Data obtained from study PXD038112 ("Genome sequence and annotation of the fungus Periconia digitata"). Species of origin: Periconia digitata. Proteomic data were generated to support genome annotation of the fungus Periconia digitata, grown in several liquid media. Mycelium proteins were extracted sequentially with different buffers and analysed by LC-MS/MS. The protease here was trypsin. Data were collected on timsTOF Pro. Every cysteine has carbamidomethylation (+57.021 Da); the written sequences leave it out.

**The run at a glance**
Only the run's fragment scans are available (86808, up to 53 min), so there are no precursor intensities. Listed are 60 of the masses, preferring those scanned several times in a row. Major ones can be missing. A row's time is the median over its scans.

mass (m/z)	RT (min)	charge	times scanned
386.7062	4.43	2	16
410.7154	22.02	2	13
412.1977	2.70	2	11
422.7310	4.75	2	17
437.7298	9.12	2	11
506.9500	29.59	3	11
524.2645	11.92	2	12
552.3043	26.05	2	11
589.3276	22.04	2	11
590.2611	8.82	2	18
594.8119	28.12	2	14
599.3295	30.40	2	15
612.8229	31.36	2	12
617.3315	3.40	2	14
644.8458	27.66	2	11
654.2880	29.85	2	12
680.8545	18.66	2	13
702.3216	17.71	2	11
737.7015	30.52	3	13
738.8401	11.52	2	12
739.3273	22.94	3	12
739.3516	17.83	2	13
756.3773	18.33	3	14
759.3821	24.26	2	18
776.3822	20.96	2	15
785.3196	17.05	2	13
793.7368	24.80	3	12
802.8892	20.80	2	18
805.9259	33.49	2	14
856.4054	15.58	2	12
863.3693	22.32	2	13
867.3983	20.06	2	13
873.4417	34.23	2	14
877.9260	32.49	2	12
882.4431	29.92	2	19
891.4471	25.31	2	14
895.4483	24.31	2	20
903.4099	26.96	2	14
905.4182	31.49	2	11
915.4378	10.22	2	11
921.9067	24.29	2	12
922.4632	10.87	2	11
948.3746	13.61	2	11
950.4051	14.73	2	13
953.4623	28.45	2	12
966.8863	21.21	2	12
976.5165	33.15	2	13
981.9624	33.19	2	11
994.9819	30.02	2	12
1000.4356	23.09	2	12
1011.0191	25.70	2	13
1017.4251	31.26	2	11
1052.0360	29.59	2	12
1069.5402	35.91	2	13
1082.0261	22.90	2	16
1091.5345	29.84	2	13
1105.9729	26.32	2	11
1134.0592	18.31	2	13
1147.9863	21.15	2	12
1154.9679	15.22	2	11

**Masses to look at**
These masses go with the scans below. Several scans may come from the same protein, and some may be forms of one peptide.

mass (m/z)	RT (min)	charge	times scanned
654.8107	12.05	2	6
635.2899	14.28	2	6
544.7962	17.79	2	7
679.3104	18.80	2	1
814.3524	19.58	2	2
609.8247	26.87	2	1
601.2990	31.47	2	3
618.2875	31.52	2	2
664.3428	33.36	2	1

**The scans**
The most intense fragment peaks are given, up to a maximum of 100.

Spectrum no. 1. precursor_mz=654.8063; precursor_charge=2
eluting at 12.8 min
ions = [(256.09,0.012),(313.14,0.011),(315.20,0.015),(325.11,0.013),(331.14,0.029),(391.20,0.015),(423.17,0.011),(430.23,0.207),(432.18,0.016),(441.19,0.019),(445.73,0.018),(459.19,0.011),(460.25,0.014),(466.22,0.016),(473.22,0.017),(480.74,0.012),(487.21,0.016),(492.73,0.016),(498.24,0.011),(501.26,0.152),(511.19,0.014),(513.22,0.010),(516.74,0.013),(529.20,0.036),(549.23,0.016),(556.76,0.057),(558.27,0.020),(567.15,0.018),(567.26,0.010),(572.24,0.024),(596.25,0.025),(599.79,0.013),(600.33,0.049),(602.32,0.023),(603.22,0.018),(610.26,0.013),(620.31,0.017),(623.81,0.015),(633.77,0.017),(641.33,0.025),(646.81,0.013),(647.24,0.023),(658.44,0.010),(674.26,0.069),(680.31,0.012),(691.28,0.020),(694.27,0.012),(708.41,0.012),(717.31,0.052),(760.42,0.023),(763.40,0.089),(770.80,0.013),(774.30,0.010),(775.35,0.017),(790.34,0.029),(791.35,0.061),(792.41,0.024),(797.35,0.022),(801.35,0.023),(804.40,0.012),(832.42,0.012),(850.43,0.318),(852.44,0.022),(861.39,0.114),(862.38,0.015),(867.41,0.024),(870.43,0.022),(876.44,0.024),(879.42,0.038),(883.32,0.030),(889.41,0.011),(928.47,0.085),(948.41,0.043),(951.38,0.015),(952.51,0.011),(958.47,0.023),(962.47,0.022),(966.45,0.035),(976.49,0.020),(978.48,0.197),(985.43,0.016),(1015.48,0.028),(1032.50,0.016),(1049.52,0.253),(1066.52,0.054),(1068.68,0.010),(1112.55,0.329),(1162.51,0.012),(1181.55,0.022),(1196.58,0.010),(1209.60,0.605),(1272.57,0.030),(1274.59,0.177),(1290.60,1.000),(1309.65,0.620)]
Marked peaks: 430.23 y4, 501.26 y5 +A, 600.33 y6 +V, 763.40 y7 +Y, 850.43 y8 +S, 978.48 y9 +Q, 1049.52 y10 +A, 331.14 b3 +QMA, 1162.51 b11, 832.42 y8-H2O, 480.74 y9-H2O(2+), 1032.50 y10-NH3, 313.14 b3-H2O, 441.19 b4-H2O, 529.20 b5-NH3, 790.34 b7-H2O, 861.39 b8-H2O, 862.38 b8-NH3
Peptide: QMAQSYVAPGEK (high)
Source protein: Tricarboxylate transport protein (PDIGIT_LOCUS12126, A0A9W4XP01)

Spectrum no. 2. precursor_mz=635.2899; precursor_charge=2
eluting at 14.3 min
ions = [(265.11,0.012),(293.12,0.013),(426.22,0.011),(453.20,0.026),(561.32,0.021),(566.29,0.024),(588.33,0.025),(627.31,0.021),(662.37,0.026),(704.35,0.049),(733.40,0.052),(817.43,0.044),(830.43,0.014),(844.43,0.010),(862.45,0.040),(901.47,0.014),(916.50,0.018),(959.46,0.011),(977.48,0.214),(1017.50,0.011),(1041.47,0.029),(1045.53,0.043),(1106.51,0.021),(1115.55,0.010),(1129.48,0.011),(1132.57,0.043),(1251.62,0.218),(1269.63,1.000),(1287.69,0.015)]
Marked peaks: 561.32 y5, 662.37 y6 +T, 733.40 y7 +A, 862.45 y8 +E, 977.48 y9 +D, 1106.51 y10 +E, 844.43 y8-H2O, 959.46 y9-H2O, 265.11 a2
Peptide: YEDEATTDVVK (high)
Source protein: Phosphoenolpyruvate carboxykinase (ATP) (PDIGIT_LOCUS3503, A0A9W4U8S7)

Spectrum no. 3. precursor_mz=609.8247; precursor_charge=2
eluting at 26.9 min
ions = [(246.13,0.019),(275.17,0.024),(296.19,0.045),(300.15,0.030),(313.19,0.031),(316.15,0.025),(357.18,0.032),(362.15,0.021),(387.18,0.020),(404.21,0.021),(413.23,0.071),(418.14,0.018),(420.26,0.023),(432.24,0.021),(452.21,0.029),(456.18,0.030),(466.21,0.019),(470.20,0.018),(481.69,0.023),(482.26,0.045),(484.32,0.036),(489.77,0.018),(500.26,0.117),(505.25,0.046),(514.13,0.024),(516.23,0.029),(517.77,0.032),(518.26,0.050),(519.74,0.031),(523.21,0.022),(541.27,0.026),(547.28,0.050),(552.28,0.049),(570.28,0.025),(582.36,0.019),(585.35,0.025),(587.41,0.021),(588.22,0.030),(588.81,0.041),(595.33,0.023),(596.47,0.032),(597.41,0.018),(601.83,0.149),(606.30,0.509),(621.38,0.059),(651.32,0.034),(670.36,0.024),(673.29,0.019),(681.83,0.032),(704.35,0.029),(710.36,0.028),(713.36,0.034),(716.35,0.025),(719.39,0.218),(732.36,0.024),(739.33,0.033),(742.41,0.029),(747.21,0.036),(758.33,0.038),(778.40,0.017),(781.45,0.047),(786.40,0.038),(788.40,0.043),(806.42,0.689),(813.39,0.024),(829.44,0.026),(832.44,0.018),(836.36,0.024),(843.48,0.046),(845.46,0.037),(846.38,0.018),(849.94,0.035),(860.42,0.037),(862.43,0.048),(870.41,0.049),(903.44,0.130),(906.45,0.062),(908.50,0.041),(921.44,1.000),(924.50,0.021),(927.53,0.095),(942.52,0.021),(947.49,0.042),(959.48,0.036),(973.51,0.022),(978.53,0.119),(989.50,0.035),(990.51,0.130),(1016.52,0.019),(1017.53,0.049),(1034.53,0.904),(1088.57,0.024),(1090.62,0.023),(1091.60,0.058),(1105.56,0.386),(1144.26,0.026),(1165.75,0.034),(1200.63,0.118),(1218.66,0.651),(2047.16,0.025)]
Marked peaks: 275.17 y3 +GAK, 404.21 y4 +E, 505.25 y5 +T, 606.30 y6 +T, 719.39 y7 +L, 806.42 y8 +S, 921.44 y9 +D, 1034.53 y10 +L, 517.77 y10(2+), 1105.56 y11 +A, 413.23 b4, 500.26 b5 +S, 387.18 y4-NH3, 788.40 y8-H2O, 903.44 y9-H2O, 452.21 y9-H2O(2+), 1016.52 y10-H2O, 1017.53 y10-NH3, 482.26 b5-H2O, 595.33 b6-H2O, 300.15 internal ALD, 316.15 internal LDS
Peptide: LALDSLTTEGAK (high)
Source protein: Pre-rrna processing protein (PDIGIT_LOCUS11727, A0A9W4UPV3)

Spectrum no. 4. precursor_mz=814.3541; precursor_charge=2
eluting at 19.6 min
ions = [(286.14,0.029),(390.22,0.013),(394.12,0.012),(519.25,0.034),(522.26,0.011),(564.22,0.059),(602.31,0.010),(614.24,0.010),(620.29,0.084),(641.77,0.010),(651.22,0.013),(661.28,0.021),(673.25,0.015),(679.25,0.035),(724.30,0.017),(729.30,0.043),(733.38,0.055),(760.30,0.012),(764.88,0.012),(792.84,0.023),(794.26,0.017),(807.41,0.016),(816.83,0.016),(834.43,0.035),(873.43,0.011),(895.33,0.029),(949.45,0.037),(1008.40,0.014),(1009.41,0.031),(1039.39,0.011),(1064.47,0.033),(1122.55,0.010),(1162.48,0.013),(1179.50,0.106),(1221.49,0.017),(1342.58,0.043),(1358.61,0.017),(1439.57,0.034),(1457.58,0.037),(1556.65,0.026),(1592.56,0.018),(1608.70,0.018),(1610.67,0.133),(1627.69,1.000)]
Marked peaks: 390.22 y3 +NTR, 519.25 y4 +E, 620.29 y5 +T, 733.38 y6 +L, 834.43 y7 +T, 949.45 y8 +D, 1064.47 y9 +D, 1179.50 y10 +D, 1342.58 y11 +Y, 1457.58 y12 +D, 729.30 y12(2+), 1556.65 y13 +V, 286.14 b3 +AVD, 564.22 b5 +YD, 679.25 b6 +D, 794.26 b7 +D, 895.33 b8 +T, 1008.40 b9 +L, 1162.48 y10-NH3, 1439.57 y12-H2O, 1627.69 p, 394.12 internal DYD
Peptide: AVDYDDDTLTENTR (high)
Source protein: Phosphoenolpyruvate carboxykinase (ATP) (PDIGIT_LOCUS3503, A0A9W4U8S7)

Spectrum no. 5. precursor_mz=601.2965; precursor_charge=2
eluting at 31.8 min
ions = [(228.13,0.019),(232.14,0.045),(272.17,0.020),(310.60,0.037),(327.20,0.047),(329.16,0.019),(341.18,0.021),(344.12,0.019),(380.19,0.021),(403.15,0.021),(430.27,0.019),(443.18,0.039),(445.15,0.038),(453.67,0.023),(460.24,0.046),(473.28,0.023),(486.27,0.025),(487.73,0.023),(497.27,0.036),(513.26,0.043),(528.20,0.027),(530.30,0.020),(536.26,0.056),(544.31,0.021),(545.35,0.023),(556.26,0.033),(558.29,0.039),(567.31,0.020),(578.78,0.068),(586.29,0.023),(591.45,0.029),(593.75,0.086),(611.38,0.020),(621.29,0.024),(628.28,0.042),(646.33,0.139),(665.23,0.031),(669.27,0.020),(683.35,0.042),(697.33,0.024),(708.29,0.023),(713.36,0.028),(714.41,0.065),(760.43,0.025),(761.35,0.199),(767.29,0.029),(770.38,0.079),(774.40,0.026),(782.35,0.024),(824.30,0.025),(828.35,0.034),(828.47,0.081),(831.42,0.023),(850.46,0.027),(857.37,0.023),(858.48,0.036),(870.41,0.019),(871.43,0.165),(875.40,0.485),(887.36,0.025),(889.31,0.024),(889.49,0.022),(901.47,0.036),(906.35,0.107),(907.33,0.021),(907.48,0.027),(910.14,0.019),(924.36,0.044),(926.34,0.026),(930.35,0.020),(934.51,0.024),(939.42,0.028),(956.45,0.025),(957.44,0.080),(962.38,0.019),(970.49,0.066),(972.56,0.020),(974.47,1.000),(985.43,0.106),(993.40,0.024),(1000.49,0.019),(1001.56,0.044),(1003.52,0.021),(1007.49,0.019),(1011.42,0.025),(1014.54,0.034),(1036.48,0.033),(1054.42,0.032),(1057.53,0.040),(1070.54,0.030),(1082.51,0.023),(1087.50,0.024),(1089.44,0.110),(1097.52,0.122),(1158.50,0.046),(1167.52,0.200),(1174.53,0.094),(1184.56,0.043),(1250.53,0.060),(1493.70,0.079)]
Marked peaks: 232.14 y2 +GR, 460.24 y4 +ID, 646.33 y5 +W, 761.35 y6 +D, 875.40 y7 +N, 974.47 y8 +V, 487.73 y8(2+), 228.13 b2 +NI, 327.20 b3 +V, 556.26 b5 +ND, 329.16 y3-H2O, 857.37 y7-H2O, 956.45 y8-H2O, 957.44 y8-NH3, 1070.54 y9-NH3
Peptide: NIVNDWIDGR (high)
Source protein: Pre-rrna processing protein (PDIGIT_LOCUS11727, A0A9W4UPV3)

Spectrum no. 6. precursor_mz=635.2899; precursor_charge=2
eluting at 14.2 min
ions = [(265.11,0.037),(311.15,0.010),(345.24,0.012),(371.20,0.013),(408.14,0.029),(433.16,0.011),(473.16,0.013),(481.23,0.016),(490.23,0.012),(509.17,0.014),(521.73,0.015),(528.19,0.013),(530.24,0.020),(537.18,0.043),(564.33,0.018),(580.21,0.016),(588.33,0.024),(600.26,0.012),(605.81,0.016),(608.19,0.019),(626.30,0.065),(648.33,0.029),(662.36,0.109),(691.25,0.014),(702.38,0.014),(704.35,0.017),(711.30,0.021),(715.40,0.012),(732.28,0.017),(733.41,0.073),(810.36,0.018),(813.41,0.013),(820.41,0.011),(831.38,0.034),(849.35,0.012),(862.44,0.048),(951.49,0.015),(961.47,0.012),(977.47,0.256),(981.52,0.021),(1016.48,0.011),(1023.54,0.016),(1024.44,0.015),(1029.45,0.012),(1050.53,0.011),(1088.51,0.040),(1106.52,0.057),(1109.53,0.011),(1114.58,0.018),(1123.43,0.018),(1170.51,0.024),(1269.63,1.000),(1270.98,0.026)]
Same precursor as scan 2 and at about the same time. Recurring here: scan 2's y6, y7, y8, y9 and y10.
Marked peaks: 345.24 y3 +VVK, 662.36 y6 +TTD, 733.41 y7 +A, 862.44 y8 +E, 977.47 y9 +D, 1106.52 y10 +E, 408.14 b3 +YED, 537.18 b4 +E, 715.40 y7-H2O, 1088.51 y10-H2O, 691.25 b6-H2O, 265.11 a2
Peptide: YEDEATTDVVK (high)
Source protein: Phosphoenolpyruvate carboxykinase (ATP) (PDIGIT_LOCUS3503, A0A9W4U8S7)

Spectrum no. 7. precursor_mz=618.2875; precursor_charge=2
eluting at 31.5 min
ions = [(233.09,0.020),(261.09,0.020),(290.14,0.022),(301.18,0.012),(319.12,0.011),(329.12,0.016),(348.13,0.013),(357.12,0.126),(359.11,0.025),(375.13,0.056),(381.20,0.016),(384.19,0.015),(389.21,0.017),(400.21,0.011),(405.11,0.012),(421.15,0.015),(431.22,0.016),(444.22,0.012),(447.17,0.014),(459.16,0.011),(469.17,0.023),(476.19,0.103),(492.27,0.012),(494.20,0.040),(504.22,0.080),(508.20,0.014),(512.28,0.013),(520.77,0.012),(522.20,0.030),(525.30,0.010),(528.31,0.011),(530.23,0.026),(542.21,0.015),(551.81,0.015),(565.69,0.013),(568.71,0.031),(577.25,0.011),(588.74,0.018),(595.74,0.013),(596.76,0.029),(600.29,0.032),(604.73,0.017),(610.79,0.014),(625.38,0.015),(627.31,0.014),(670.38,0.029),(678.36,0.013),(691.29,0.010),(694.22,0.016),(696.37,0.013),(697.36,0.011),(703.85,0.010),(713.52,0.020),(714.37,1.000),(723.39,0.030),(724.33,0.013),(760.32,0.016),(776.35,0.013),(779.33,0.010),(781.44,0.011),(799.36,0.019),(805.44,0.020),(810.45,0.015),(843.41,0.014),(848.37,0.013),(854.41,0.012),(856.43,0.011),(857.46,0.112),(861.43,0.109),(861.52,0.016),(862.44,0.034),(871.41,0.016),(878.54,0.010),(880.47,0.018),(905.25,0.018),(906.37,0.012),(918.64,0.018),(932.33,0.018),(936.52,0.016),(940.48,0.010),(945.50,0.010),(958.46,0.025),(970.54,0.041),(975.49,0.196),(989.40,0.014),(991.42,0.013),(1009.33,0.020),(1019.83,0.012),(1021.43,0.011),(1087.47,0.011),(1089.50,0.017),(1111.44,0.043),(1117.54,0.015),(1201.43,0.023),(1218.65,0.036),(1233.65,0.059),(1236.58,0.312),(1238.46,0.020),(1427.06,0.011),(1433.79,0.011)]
Marked peaks: 290.14 y2 +DR, 389.21 y3 +V, 714.37 y6 +PLD, 861.43 y7 +F, 431.22 y7(2+), 975.49 y8 +N, 261.09 b2 +EM, 375.13 b3 +N, 522.20 b4 +F, 600.29 y5-NH3, 696.37 y6-H2O, 697.36 y6-NH3, 958.46 y8-NH3, 1089.50 y9-NH3, 357.12 b3-H2O, 233.09 a2, 494.20 a4
Peptide: EMNFPLDVDR (high)
Source protein: Pre-rrna processing protein (PDIGIT_LOCUS11727, A0A9W4UPV3)

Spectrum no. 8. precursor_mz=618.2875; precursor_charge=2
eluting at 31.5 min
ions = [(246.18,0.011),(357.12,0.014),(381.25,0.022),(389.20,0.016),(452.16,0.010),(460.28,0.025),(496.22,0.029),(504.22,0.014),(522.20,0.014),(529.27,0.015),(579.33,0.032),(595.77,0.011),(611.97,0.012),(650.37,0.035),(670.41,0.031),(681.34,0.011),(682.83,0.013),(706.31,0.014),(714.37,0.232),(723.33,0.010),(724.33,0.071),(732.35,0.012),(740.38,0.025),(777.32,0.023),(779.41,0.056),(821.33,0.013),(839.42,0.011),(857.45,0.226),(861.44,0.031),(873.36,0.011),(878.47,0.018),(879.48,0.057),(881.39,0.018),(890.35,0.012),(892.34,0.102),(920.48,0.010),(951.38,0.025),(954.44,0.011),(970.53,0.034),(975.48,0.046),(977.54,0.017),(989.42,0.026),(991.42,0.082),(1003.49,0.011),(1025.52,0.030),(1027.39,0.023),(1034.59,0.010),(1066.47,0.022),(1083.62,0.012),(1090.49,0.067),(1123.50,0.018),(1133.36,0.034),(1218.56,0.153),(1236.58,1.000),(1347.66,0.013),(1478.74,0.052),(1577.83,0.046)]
The same precursor as scan 7 and at about the same time. Shared peaks include that scan's b4, y6, y7 and y8.
Marked peaks: 714.37 y6, 861.44 y7 +F, 975.48 y8 +N, 522.20 b4, 357.12 b3-H2O
Peptide: EMNFPLDVDR (fairly high)
Source protein: Pre-rrna processing protein (PDIGIT_LOCUS11727, A0A9W4UPV3)

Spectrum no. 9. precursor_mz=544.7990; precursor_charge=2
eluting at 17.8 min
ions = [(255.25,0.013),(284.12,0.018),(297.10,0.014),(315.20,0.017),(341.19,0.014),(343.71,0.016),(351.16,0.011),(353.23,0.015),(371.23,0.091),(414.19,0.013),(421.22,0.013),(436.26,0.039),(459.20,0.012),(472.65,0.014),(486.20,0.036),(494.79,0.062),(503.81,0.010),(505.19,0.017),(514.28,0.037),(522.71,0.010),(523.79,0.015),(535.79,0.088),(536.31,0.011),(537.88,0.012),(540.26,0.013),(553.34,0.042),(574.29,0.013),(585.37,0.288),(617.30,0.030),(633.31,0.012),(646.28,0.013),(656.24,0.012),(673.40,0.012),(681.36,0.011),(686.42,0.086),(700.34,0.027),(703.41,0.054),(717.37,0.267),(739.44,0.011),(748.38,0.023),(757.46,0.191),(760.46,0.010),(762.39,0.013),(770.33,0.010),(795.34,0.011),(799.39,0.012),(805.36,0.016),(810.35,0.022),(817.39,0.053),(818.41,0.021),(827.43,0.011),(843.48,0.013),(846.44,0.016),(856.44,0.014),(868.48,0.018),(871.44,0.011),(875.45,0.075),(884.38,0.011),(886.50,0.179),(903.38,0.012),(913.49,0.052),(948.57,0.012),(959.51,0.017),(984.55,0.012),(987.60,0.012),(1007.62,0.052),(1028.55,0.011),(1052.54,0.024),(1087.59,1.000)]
Marked peaks: 585.37 y5, 686.42 y6 +T, 757.46 y7 +A, 886.50 y8 +E, 739.44 y7-H2O, 868.48 y8-H2O, 535.79 p-H2O(2+)
Peptide: TTEATPLLSR (fairly high)
Source protein: Pre-rrna processing protein (PDIGIT_LOCUS11727, A0A9W4UPV3)

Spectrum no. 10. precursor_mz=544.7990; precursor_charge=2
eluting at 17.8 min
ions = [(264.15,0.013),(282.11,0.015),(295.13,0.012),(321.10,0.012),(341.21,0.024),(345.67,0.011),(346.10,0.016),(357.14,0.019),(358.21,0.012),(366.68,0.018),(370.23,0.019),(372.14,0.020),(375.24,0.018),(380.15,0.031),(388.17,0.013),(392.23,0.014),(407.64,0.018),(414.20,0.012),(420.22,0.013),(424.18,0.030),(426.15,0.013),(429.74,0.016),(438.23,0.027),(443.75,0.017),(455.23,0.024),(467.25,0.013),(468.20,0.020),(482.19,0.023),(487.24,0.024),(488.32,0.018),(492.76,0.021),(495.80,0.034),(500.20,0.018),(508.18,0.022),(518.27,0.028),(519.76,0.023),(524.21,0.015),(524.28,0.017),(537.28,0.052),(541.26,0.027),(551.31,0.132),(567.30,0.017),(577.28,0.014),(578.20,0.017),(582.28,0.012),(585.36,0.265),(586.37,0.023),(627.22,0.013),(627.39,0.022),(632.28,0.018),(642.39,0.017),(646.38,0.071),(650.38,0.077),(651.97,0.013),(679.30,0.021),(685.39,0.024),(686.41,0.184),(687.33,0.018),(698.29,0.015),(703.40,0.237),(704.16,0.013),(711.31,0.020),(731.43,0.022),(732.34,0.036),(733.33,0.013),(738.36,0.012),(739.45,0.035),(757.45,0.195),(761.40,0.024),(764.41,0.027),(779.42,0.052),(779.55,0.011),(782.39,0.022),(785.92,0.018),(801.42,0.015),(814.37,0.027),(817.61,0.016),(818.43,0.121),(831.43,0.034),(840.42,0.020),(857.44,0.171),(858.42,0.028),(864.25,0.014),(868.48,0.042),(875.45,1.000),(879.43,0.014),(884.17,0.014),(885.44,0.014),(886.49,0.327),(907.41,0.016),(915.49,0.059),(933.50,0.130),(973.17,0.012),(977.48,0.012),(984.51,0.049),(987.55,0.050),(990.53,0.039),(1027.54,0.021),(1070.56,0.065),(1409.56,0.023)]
Same precursor as scan 9 and at about the same time. The peaks in common include that scan's y5, y6, y7 and y8.
Marked peaks: 375.24 y3 +LSR, 488.32 y4 +L, 585.36 y5 +P, 686.41 y6 +T, 757.45 y7 +A, 886.49 y8 +E, 443.75 y8(2+), 987.55 y9 +T, 358.21 y3-NH3, 739.45 y7-H2O, 370.23 y7-H2O(2+), 868.48 y8-H2O
Peptide: TTEATPLLSR (high)
Source protein: Pre-rrna processing protein (PDIGIT_LOCUS11727, A0A9W4UPV3)

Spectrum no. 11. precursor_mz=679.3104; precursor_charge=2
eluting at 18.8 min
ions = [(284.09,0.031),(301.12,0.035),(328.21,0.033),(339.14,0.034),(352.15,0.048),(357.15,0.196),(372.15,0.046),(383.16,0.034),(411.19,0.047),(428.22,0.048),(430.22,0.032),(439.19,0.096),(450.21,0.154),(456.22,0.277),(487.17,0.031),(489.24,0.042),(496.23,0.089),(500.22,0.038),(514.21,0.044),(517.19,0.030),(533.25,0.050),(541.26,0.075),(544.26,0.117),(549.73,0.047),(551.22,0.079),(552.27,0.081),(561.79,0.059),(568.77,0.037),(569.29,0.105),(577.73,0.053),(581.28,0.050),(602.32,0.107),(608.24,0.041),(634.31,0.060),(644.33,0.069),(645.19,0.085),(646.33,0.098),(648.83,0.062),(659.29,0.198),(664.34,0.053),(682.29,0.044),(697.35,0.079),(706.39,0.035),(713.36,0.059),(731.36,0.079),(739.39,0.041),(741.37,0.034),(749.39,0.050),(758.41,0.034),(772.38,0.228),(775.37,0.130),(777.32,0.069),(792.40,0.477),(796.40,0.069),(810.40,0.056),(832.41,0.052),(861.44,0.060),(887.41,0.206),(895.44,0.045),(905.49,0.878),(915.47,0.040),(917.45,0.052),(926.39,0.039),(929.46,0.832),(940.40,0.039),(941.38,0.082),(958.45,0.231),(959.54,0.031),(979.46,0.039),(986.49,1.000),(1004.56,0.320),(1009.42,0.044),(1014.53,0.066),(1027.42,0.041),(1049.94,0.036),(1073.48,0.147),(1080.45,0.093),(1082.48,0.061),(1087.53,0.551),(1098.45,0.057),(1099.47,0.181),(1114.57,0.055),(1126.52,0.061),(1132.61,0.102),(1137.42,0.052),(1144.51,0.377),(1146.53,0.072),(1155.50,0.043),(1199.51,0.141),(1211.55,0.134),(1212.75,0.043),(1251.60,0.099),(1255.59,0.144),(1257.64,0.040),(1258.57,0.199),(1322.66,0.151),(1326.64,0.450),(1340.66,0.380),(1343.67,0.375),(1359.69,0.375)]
Marked peaks: 659.29 y5, 772.38 y6 +I, 887.41 y7 +D, 958.45 y8 +A, 1073.48 y9 +D, 1144.51 y10 +A, 1258.57 y11 +N, 1126.52 y10-H2O, 383.16 b4-NH3, 682.29 b7-NH3
Peptide: VNADADIYYEGK (fairly high)
Source protein: Pre-rrna processing protein (PDIGIT_LOCUS11727, A0A9W4UPV3)
Further peaks fit a co-eluting peptide: ASLTGPTELNAER [z=2] - 489.24 y4, 731.36 y6, 832.41 y7, 929.46 y8, 986.49 y9, 1087.53 y10

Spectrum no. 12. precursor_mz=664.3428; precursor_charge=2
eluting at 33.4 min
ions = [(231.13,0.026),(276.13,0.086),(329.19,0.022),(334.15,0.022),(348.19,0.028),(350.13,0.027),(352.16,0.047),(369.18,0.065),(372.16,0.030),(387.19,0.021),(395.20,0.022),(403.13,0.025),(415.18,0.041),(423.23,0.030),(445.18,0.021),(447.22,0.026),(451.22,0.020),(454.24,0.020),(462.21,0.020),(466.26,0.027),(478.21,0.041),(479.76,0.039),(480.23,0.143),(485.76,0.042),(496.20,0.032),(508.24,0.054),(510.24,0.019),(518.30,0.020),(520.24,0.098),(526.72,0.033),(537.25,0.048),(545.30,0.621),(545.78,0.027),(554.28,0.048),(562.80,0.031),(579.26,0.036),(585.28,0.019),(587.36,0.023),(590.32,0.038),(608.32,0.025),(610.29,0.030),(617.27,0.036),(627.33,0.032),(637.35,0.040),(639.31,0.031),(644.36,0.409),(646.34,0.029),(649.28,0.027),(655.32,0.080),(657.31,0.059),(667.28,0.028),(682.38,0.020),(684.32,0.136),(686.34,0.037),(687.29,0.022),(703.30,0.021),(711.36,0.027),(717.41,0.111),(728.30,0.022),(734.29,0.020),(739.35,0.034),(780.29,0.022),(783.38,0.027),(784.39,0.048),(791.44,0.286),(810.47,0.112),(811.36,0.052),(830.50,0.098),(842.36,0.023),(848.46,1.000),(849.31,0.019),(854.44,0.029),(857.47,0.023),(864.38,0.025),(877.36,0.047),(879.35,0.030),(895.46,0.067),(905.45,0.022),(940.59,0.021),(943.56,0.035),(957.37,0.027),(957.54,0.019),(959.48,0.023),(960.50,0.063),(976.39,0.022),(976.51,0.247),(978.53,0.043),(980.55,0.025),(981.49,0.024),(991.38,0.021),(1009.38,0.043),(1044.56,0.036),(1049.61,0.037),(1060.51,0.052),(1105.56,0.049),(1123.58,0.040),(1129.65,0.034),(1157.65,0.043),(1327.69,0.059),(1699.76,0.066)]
Marked peaks: 545.30 y5, 644.36 y6 +V, 791.44 y7 +F, 848.46 y8 +G, 976.51 y9 +Q, 1123.58 y10 +F, 352.16 b3 +GFF, 537.25 b5 +QG, 684.32 b6 +F, 783.38 b7 +V, 981.49 b9 +PT, 329.19 y3-H2O, 959.48 y9-NH3, 479.76 y9-H2O(2+), 1105.56 y10-H2O, 627.33 y11-NH3(2+), 334.15 b3-H2O, 462.21 b4-H2O, 667.28 b6-NH3, 276.13 internal FQ
Peptide: GFFQGFVPTTAR (high)
Source protein: Tricarboxylate transport protein (PDIGIT_LOCUS12126, A0A9W4XP01)

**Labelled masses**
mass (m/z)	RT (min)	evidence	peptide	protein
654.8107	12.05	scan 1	QMAQSYVAPGEK	Tricarboxylate transport protein (A0A9W4XP01)
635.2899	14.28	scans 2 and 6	YEDEATTDVVK	Phosphoenolpyruvate carboxykinase (ATP) (A0A9W4U8S7)
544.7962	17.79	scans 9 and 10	TTEATPLLSR	Pre-rrna processing protein (A0A9W4UPV3)
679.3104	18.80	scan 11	VNADADIYYEGK	Pre-rrna processing protein (A0A9W4UPV3)
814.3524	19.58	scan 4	AVDYDDDTLTENTR	Phosphoenolpyruvate carboxykinase (ATP) (A0A9W4U8S7)
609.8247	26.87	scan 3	LALDSLTTEGAK	Pre-rrna processing protein (A0A9W4UPV3)
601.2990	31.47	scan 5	NIVNDWIDGR	Pre-rrna processing protein (A0A9W4UPV3)
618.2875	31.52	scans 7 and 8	EMNFPLDVDR	Pre-rrna processing protein (A0A9W4UPV3)
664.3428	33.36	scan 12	GFFQGFVPTTAR	Tricarboxylate transport protein (A0A9W4XP01)

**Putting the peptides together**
- Scans 1 and 12: 2 peptides of Tricarboxylate transport protein (PDIGIT_LOCUS12126, A0A9W4XP01). These scans cover residues 138-149 and 166-177 of its 275 residues.
- Scans 2, 4 and 6: 2 peptides of Phosphoenolpyruvate carboxykinase (ATP) (PDIGIT_LOCUS3503, A0A9W4U8S7). These scans cover residues 469-482 and 678-688 of its 699 residues.
- Scans 3, 5, 7, 8, 9, 10 and 11: 5 peptides of Pre-rrna processing protein (PDIGIT_LOCUS11727, A0A9W4UPV3). These scans cover residues 38-47, 131-142, 230-239 and 474-495 of its 879 residues.